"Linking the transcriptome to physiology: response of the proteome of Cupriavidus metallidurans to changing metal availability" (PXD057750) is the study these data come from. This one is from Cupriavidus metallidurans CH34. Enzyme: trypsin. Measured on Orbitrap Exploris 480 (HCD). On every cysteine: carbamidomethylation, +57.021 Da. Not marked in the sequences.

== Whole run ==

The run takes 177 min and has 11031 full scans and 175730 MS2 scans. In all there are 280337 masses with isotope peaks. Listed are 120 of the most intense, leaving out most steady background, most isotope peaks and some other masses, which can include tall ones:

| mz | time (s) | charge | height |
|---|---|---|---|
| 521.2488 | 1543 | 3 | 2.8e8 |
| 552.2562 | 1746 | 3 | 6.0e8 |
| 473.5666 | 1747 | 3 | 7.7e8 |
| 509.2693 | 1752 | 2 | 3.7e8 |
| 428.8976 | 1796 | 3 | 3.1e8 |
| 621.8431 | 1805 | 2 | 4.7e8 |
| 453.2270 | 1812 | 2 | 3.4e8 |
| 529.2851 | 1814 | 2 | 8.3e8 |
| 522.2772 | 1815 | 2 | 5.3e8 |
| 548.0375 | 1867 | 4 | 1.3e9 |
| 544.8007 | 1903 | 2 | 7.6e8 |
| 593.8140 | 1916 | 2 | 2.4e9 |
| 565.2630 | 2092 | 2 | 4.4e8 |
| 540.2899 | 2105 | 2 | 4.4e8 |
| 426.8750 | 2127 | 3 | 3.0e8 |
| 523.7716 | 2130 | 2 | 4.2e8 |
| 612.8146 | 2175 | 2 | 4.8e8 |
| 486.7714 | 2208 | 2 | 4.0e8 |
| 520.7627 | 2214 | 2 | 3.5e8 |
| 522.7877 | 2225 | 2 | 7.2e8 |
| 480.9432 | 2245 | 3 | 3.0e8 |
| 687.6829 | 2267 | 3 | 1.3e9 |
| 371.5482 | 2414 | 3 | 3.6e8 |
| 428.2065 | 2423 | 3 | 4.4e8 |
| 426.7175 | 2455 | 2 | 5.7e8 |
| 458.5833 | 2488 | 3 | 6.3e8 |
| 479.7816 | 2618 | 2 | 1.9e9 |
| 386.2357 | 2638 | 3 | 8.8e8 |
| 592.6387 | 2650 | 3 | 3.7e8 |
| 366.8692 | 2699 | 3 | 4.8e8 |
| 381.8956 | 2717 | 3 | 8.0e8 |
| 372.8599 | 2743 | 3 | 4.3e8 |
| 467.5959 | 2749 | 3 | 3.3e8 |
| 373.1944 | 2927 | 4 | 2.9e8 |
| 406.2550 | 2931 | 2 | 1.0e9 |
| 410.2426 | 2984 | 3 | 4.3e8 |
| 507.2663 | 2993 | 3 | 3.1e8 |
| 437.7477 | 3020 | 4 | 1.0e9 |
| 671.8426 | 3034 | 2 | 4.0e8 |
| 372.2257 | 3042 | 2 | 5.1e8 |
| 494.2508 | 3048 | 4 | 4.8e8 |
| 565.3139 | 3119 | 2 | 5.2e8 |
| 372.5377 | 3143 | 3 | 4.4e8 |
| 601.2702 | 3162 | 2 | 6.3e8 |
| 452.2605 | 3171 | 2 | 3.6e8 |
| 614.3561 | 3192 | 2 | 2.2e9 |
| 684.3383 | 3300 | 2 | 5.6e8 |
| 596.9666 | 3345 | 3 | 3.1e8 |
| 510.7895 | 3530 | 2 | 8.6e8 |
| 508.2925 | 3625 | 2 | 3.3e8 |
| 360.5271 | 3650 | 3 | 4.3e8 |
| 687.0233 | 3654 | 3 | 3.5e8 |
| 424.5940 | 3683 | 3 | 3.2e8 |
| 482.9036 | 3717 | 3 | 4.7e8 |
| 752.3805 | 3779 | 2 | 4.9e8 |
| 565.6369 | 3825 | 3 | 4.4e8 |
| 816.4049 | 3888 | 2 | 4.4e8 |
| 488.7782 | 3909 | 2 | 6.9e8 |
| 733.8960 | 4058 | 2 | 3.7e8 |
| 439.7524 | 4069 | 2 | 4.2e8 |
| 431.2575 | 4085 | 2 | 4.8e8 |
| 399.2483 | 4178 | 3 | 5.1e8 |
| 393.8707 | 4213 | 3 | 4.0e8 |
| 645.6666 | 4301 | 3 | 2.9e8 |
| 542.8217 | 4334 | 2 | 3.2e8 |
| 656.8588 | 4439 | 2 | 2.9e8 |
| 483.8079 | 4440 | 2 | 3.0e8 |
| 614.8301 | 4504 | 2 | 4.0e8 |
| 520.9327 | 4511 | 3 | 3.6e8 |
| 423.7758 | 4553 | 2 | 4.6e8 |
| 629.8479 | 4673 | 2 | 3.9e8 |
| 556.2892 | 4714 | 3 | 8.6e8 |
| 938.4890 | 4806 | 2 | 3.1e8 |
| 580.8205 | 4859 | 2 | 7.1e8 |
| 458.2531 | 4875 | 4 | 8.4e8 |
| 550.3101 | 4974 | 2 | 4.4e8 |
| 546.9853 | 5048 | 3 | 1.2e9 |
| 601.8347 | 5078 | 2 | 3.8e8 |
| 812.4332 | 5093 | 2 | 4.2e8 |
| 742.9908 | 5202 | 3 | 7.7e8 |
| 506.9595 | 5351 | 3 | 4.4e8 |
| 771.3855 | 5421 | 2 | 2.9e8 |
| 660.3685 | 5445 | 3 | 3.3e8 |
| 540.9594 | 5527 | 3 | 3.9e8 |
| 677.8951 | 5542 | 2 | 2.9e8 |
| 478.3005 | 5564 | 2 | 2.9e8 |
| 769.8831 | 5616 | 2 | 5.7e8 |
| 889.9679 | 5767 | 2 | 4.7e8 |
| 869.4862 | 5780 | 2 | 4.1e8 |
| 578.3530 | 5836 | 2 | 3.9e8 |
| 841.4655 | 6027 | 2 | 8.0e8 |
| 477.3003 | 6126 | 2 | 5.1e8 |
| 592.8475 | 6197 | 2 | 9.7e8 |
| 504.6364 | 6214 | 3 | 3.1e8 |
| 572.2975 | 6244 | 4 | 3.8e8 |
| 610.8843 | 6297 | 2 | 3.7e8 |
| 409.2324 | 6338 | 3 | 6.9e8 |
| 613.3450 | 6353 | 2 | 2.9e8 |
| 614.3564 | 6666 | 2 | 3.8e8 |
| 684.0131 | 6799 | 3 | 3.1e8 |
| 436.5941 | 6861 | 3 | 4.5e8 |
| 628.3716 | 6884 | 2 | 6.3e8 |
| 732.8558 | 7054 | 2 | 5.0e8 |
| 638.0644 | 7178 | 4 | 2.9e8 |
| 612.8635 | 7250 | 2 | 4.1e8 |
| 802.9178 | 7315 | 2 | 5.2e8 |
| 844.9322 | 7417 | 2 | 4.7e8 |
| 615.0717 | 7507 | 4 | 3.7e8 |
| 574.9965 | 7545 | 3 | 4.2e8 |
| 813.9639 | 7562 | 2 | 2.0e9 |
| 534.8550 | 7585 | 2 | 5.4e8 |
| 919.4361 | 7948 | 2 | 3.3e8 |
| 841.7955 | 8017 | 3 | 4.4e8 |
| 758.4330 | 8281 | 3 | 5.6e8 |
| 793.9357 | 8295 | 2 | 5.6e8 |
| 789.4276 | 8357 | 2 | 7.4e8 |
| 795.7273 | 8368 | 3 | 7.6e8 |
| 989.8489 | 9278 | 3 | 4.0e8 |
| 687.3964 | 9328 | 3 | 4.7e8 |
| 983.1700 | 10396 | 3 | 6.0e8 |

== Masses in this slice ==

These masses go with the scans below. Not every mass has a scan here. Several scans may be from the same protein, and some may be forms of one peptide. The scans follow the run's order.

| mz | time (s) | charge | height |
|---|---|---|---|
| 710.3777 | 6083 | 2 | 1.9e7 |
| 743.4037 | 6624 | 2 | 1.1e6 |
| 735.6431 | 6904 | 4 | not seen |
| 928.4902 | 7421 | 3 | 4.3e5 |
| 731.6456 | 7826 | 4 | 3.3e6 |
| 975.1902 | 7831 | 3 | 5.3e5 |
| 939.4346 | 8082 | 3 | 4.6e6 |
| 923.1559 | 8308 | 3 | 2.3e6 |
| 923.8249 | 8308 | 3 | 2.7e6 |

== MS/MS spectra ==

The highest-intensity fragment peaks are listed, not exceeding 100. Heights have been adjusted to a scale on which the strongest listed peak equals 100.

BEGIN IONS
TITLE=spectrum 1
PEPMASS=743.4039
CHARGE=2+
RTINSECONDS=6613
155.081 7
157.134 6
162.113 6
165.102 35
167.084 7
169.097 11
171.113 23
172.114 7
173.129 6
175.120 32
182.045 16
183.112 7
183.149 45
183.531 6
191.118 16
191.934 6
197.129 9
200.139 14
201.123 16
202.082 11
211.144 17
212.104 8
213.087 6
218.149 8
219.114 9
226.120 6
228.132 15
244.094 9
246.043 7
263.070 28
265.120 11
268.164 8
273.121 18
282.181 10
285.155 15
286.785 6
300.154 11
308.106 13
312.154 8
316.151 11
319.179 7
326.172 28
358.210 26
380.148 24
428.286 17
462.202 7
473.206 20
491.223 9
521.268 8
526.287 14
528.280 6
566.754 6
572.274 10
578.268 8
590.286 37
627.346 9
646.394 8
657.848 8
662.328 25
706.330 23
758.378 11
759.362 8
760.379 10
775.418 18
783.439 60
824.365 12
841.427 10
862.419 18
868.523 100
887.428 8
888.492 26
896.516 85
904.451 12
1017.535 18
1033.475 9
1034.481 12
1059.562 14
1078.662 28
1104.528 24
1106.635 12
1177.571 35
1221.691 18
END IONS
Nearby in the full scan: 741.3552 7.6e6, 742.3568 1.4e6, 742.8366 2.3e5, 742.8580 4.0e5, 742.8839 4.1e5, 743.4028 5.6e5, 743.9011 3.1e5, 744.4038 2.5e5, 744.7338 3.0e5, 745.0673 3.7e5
Candidates, best first: {"RIEEVVGIPIDM(+15.99)V": "99%"}
From: Adenylosuccinate synthetase (purA, Q1LLK1)
Peak annotations: 868.523 (a8) | 896.516 (b8) | 783.439 (b7) | 590.286 (y5) | 326.172 (int(PID)) | 1078.662 (a10) | 380.148 (y3) | 473.206 (int(PIDM(+15.99))) | 1221.691 (b11) | 201.123 (y2-CH4SO) | 526.287 (y5-CH4SO) | 1106.635 (b10) | 265.120 (y2) | 316.151 (y3-CH4SO) | 572.274 (y5-H2O) | 760.379 (y7) | 627.346 (b5) | 268.164 (int(GIP)) | 528.280 (b4)

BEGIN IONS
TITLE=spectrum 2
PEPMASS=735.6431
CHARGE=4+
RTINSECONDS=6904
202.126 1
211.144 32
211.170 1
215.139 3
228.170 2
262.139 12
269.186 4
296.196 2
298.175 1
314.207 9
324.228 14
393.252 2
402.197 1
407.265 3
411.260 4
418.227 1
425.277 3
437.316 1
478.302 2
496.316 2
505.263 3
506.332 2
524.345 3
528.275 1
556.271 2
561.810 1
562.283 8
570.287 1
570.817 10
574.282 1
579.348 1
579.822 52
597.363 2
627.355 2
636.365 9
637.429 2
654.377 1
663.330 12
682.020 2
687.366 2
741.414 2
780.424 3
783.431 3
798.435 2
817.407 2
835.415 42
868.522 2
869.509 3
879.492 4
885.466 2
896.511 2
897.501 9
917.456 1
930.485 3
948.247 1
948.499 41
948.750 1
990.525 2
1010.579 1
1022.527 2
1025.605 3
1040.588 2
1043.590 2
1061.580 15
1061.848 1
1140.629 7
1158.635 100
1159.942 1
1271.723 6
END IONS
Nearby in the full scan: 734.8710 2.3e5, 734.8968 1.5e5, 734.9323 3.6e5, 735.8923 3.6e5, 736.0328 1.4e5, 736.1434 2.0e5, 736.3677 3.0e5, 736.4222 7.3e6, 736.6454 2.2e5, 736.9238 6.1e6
Against scan 1, the neutral mass is about 1453.75 Da heavier. The peaks in common include that scan's b4, b5, b7 and b8.
Candidates, best first: {"RIEEVVGIPIDM(+15.99)VSTGPDRDETILLR": "60%"}
From: Adenylosuccinate synthetase (purA, Q1LLK1), if the peptide is right
Peak annotations: 879.492 (b8-NH3) | 783.431 (b7) | 896.511 (b8) | 627.355 (b5) | 990.525 (y18-CH4SO^2+) | 1022.527 (y18^2+) | 868.522 (a8) | 682.020 (y18^3+) | 917.456 (y16^2+) | 528.275 (b4)
Another precursor seems to contribute: SLLPLLTATGSGVKD [z=2] - 262.139 (y2) | 314.207 (b3) | 411.260 (b4) | 418.227 (y4) | 505.263 (y5) | 524.345 (b5) | 562.283 (y6) | 637.429 (b6) | 663.330 (y7) | 835.415 (y9) | 948.499 (y10) | 1061.580 (y11) | 1158.635 (y12) | 1271.723 (y13)

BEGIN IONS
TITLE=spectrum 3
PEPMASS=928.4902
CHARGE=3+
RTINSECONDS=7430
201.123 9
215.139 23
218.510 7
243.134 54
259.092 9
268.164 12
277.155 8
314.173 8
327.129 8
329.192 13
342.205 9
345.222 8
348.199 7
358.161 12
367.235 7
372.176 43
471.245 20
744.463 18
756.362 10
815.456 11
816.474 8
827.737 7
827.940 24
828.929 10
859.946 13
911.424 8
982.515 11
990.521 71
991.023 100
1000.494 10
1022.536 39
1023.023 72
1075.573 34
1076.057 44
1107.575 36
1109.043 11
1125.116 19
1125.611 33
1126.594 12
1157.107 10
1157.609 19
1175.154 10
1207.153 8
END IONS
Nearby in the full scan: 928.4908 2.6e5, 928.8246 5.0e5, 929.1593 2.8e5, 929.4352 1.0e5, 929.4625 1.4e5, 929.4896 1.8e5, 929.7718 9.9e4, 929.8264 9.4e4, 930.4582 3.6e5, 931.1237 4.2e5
Candidates, best first: {"IEEVVGIPIDM(+15.99)VSTGPDRDETILLR": "90%"}
From: Adenylosuccinate synthetase (purA, Q1LLK1)
Peak annotations: 991.023 (y18-CH4SO^2+ isotope) | 990.521 (y18-CH4SO^2+) | 243.134 (b2) | 372.176 (b3) | 1022.536 (y18^2+) | 1107.575 (y20^2+) | 1075.573 (y20-CH4SO^2+) | 1125.611 (y21-CH4SO^2+ isotope) | 827.940 (y15-CH4SO^2+) | 215.139 (a2) | 471.245 (b4) | 1157.609 (y21^2+ isotope) | 1125.116 (y21-CH4SO^2+) | 744.463 (y6) | 859.946 (y15^2+) | 268.164 (int(GIP)) | 358.161 (int(EEV)) | 1157.107 (y21^2+) | 367.235 (int(VGIP))

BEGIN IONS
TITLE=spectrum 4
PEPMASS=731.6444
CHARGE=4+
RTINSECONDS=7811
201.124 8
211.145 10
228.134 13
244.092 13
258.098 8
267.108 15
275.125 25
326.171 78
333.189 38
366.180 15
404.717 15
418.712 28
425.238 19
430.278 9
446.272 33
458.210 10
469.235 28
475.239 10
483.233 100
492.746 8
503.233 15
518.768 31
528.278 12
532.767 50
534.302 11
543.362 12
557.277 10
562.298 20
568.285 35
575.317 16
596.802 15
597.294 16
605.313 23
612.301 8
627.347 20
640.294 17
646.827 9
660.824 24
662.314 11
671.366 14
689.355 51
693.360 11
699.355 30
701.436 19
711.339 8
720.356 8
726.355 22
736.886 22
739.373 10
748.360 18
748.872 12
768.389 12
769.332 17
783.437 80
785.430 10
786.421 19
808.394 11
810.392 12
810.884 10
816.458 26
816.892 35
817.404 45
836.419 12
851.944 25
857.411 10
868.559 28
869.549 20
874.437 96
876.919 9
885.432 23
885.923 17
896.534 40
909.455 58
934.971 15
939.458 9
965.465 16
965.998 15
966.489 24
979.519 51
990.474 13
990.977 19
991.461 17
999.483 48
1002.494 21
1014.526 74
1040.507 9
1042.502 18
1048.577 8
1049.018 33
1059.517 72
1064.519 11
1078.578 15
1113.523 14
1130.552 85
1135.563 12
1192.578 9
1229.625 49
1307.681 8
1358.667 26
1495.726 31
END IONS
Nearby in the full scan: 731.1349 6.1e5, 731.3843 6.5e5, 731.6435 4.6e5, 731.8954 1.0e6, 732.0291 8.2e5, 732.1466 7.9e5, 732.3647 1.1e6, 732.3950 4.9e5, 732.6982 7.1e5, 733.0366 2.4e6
Compared with scan 1, the neutral mass is about 1437.76 Da heavier. Shared peaks include scan 1's b4, b5 and b7.
Candidates, best first: {"RIEEVVGIPIDMVSTGPDRDETILLR": "90%"}
From: Adenylosuccinate synthetase (purA, Q1LLK1)
Peak annotations: 783.437 (b7) | 1014.526 (y18^2+) | 909.455 (y16^2+) | 851.944 (y15^2+) | 736.886 (y13^2+) | 627.347 (b5) | 786.421 (y14^2+) | 965.998 (y17^2+) | 528.278 (b4)

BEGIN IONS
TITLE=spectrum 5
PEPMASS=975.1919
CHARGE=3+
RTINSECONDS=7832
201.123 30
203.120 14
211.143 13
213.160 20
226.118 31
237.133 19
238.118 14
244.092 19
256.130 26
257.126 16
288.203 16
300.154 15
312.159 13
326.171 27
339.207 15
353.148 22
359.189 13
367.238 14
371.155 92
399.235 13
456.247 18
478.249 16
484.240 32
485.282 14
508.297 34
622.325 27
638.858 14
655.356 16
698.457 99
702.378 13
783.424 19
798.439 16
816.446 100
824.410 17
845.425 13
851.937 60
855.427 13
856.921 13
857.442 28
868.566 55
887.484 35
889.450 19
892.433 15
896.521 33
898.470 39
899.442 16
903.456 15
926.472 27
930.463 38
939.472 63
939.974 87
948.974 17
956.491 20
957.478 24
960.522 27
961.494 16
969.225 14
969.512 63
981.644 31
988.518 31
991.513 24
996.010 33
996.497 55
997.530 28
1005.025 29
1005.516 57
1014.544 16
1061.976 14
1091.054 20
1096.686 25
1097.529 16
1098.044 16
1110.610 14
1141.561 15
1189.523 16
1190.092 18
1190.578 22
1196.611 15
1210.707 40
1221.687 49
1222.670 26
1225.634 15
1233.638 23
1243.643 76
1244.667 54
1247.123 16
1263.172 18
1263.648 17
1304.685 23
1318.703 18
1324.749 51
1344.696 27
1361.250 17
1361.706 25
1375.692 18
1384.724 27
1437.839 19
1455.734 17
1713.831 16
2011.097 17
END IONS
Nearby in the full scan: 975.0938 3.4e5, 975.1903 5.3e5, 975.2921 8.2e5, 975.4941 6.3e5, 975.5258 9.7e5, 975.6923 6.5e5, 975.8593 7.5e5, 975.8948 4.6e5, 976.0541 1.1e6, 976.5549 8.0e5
The same neutral mass as scan 4, in a different charge state and at about the same time. Recurring here: scan 4's b7, y15^2+ and y18^2+.
Candidates, best first: {"RIEEVVGIPIDMVSTGPDRDETILLR": "60%"}
From: Adenylosuccinate synthetase (purA, Q1LLK1), if the peptide is right
Peak annotations: 969.512 (precursor-NH3^3+) | 851.937 (y15^2+) | 1005.516 (y18-H2O^2+) | 1221.687 (b11) | 508.297 (y8^2+) | 896.521 (b8) | 256.130 (b4-NH3^2+) | 957.478 (y17-NH3^2+) | 1091.054 (y20-NH3^2+) | 783.424 (b7) | 1318.703 (b24^2+) | 1263.172 (y23^2+) | 1455.734 (y13-NH3) | 1014.544 (y18^2+) | 288.203 (y2) | 1196.611 (b22-H2O^2+) | 399.235 (b3)

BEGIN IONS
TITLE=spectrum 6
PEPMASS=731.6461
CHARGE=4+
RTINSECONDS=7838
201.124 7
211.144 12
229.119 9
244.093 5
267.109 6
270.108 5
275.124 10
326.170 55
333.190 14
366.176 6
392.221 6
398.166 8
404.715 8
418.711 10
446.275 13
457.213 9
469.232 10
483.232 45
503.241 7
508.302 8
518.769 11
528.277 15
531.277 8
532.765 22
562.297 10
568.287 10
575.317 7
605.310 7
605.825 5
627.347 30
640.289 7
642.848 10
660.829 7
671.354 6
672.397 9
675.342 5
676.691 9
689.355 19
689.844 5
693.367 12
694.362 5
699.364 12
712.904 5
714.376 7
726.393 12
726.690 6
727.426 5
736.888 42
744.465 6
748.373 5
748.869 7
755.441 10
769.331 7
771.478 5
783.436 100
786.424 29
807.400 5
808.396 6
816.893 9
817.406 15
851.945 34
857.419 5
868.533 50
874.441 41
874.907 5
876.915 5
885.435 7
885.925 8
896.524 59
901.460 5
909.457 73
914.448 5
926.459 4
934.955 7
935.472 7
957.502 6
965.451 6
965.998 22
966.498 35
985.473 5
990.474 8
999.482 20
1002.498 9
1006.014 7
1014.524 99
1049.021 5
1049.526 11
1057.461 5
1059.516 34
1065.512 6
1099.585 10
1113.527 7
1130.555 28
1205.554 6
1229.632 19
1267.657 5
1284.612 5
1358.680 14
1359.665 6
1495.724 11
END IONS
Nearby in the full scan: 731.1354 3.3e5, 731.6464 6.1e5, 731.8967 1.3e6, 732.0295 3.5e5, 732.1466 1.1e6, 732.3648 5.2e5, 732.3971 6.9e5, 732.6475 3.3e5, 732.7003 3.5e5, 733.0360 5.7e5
The same precursor as scan 4 and at about the same time. The peaks in common include that scan's b5, b7, y13^2+, y14^2+, y15^2+, y16^2+, y17^2+ and y18^2+.
Candidates, best first: {"RIEEVVGIPIDMVSTGPDRDETILLR": "99%"}
From: Adenylosuccinate synthetase (purA, Q1LLK1)
Peak annotations: 783.436 (b7) | 1014.524 (y18^2+) | 909.457 (y16^2+) | 896.524 (b8) | 326.170 (int(PID)) | 736.888 (y13^2+) | 966.498 (y17^2+ isotope) | 851.945 (y15^2+) | 627.347 (b5) | 786.424 (y14^2+) | 965.998 (y17^2+) | 528.277 (b4) | 211.144 (int(IP)) | 693.367 (y12^2+) | 726.393 (b13^2+) | 1099.585 (y20^2+) | 642.848 (y11^2+) | 755.441 (a7) | 229.119 (int(EV)) | 457.213 (int(PIDM)) | 676.691 (y18^3+) | 508.302 (y8^2+) | 1006.014 (y18-NH3^2+) | 201.124 (int(EV-CO)) | 714.376 (y19^3+) | 392.221 (b7^2+) | 744.465 (y6) | 1267.657 (y11-NH3) | 270.108 (int(GPD)) | 605.825 (y10-NH3^2+)

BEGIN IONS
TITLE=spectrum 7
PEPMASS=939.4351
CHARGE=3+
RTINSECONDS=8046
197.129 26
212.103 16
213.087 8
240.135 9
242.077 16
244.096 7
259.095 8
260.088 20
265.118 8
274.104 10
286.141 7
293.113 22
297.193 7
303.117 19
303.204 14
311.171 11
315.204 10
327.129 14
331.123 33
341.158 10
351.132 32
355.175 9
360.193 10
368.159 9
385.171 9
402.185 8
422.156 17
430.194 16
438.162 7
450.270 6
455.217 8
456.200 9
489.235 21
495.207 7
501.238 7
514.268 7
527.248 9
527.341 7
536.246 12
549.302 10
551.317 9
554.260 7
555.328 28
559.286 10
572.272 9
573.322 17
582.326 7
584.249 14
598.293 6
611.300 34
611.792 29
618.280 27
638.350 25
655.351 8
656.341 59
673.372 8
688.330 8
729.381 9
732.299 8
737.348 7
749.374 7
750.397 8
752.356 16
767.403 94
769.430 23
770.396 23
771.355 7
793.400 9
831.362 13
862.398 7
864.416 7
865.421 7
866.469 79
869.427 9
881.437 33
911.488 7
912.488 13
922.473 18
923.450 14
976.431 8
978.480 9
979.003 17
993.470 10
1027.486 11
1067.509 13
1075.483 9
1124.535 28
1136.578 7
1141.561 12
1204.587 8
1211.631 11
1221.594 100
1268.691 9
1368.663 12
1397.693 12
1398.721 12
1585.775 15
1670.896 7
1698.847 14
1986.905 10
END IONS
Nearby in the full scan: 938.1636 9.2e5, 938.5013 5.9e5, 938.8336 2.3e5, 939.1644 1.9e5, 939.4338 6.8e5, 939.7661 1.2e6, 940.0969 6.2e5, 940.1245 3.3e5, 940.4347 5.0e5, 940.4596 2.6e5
Candidates, best first: {"GSDAVAACVPVYEEFPGWNESTFGVK": "99%"}
From: Adenylosuccinate synthetase (purA, Q1LLK1)
Peak annotations: 1221.594 (y11) | 767.403 (y7) | 611.300 (y11^2+) | 331.123 (b4) | 881.437 (y8) | 1124.535 (y10) | 618.280 (int(PVYEE)) | 638.350 (y6) | 489.235 (int(PVYE)) | 260.088 (b3) | 422.156 (int(YEE)) | 242.077 (b3-H2O) | 430.194 (b5) | 303.204 (y3) | 584.249 (int(PGWNE)) | 1067.509 (y9) | 831.362 (b9) | 1368.663 (y12) | 1027.486 (b11) | 311.171 (y6-NH3^2+) | 360.193 (int(PVY)) | 341.158 (int(PGW)) | 274.104 (int(SDA)) | 993.470 (y17^2+) | 572.272 (b7) | 551.317 (y5) | 732.299 (b8) | 1204.587 (y11-NH3) | 865.421 (y8-NH3 isotope) | 554.260 (b7-H2O) | 286.141 (int(DAV)) | 501.238 (b6) | 864.416 (y8-NH3) | 749.374 (y7-H2O) | 450.270 (y4)

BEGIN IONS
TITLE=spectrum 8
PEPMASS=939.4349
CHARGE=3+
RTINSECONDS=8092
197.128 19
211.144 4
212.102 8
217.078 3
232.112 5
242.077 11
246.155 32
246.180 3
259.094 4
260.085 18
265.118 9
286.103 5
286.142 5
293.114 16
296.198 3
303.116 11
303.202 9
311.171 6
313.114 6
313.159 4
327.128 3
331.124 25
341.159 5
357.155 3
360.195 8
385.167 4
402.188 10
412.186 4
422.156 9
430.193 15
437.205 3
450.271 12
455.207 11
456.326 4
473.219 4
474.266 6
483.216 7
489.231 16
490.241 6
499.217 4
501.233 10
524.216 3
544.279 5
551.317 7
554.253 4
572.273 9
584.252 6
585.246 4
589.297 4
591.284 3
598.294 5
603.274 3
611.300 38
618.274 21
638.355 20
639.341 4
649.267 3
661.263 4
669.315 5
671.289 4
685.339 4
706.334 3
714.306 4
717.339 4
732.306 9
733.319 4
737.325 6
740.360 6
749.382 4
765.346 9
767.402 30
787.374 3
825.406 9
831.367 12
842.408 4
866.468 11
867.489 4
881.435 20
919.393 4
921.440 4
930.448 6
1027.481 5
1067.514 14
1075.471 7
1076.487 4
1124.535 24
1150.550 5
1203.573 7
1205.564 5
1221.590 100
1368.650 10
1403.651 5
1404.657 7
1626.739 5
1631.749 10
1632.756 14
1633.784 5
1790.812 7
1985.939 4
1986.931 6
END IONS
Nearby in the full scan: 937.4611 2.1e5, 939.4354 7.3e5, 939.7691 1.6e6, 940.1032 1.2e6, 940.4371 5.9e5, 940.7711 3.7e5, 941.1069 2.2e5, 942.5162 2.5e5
The same precursor as scan 7. Recurring here: that scan's y6, y7, y8, y9, y10, y11, y11^2+ and y12.
Candidates, best first: {"GSDAVAACVPVYEEFPGWNESTFGVK": "99%"}
From: Adenylosuccinate synthetase (purA, Q1LLK1)
Peak annotations: 1221.590 (y11) | 611.300 (y11^2+) | 767.402 (y7) | 331.124 (b4) | 1124.535 (y10) | 618.274 (int(PVYEE)) | 881.435 (y8) | 638.355 (y6) | 197.128 (int(VP)) | 260.085 (b3) | 293.114 (int(YE)) | 489.231 (int(PVYE)) | 430.193 (b5) | 1067.514 (y9) | 831.367 (b9) | 450.271 (y4) | 242.077 (b3-H2O) | 455.207 (int(PGWN)) | 501.233 (b6) | 1368.650 (y12) | 265.118 (int(YE-CO)) | 732.306 (b8) | 303.202 (y3) | 422.156 (int(YEE)) | 765.346 (int(PVYEEF)) | 572.273 (b7) | 483.216 (b6-H2O) | 551.317 (y5) | 1203.573 (y11-H2O) | 313.114 (b4-H2O) | 311.171 (y6-NH3^2+) | 1986.931 (y17 isotope) | 740.360 (y13-H2O^2+) | 1626.739 (y14) | 341.159 (int(PGW)) | 1027.481 (b11) | 286.142 (int(DAV)) | 412.186 (b5-H2O) | 1985.939 (y17) | 554.253 (b7-H2O) | 749.382 (y7-H2O) | 259.094 (int(EE)) | 246.180 (y2) | 296.198 (int(VPV))

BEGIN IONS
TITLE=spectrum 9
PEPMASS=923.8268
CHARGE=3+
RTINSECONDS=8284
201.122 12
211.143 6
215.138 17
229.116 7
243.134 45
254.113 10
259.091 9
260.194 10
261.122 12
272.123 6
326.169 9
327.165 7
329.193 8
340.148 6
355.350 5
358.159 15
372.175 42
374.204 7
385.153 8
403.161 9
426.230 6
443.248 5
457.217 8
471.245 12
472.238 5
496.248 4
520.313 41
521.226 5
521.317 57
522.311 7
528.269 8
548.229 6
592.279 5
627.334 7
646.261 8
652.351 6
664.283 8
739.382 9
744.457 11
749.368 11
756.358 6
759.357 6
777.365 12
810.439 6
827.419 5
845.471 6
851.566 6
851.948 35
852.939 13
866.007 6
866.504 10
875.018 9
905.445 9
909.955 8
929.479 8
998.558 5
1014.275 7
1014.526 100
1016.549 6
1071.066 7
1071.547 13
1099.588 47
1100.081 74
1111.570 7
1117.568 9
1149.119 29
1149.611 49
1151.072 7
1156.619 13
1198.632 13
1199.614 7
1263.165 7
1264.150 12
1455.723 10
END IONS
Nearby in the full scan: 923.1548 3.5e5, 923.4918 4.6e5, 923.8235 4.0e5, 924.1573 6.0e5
Candidates, best first: {"IEEVVGIPIDMVSTGPDRDETILLR via the M+2 peak": "90%"}
From: Adenylosuccinate synthetase (purA, Q1LLK1)
Peak annotations: 1014.526 (y18^2+) | 1100.081 (y20^2+ isotope) | 1149.611 (y21^2+ isotope) | 1099.588 (y20^2+) | 243.134 (b2) | 372.175 (b3) | 851.948 (y15^2+) | 1149.119 (y21^2+) | 215.138 (a2) | 358.159 (int(EEV)) | 1198.632 (y22^2+) | 471.245 (b4) | 744.457 (y6) | 1455.723 (y13-NH3) | 326.169 (int(PID)) | 627.334 (b6) | 1071.066 (y19^2+) | 1263.165 (y23^2+) | 340.148 (int(EEV-H2O)) | 443.248 (a4) | 998.558 (y8-NH3)

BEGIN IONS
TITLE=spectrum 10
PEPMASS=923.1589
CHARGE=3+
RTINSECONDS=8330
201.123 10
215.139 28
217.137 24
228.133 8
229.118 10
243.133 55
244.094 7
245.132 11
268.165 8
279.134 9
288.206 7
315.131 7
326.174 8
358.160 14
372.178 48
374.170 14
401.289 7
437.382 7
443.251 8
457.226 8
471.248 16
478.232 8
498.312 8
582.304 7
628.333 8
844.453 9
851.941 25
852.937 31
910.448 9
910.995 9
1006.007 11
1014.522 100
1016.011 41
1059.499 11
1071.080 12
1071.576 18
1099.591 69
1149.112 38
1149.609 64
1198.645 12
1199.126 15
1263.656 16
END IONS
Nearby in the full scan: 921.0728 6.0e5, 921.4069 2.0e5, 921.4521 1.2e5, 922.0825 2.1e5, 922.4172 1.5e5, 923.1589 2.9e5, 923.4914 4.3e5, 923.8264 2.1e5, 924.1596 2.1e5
Against scan 3, this peptide measures about 15.99 Da lighter. Shared peaks include scan 3's b2, b3 and b4. Shifted by that mass, divided by the ion's charge: that scan's y15^2+ to 851.941, y18^2+ to 1014.522, y20^2+ to 1099.591, y21^2+ to 1149.112.
Candidates, best first: {"IEEVVGIPIDMVSTGPDRDETILLR": "90%"}
From: Adenylosuccinate synthetase (purA, Q1LLK1)
Peak annotations: 1014.522 (y18^2+) | 1099.591 (y20^2+) | 1149.609 (y21^2+ isotope) | 243.133 (b2) | 372.178 (b3) | 1149.112 (y21^2+) | 215.139 (a2) | 851.941 (y15^2+) | 1071.576 (y19^2+ isotope) | 471.248 (b4) | 358.160 (int(EEV)) | 1071.080 (y19^2+) | 1198.645 (y22^2+) | 1006.007 (y18-NH3^2+) | 229.118 (int(EV)) | 201.123 (int(EV-CO)) | 443.251 (a4) | 268.165 (int(GIP)) | 326.174 (int(PID)) | 401.289 (y3) | 288.206 (y2)

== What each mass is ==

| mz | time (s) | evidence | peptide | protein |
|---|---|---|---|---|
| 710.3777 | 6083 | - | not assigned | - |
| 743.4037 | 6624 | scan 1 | RIEEVVGIPIDM(+15.99)V | purA |
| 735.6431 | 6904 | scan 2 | RIEEVVGIPIDM(+15.99)VSTGPDRDETILLR (uncertain) | purA, if the peptide is right |
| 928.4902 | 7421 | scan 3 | IEEVVGIPIDM(+15.99)VSTGPDRDETILLR | purA |
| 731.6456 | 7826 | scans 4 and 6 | RIEEVVGIPIDMVSTGPDRDETILLR | purA |
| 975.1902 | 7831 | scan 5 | RIEEVVGIPIDMVSTGPDRDETILLR (uncertain) | purA, if the peptide is right |
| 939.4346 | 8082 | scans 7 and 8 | GSDAVAACVPVYEEFPGWNESTFGVK | purA |
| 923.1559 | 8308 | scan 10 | IEEVVGIPIDMVSTGPDRDETILLR | purA |
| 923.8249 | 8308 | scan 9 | IEEVVGIPIDMVSTGPDRDETILLR via the M+2 peak | purA |

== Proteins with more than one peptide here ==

- Scans 1, 3, 4, 6, 7, 8, 9 and 10: 4 peptides of Adenylosuccinate synthetase (purA, Q1LLK1). These scans cover residues 376-401 and 416-441 of its 447 residues. Scans 2 and 5 may belong here too.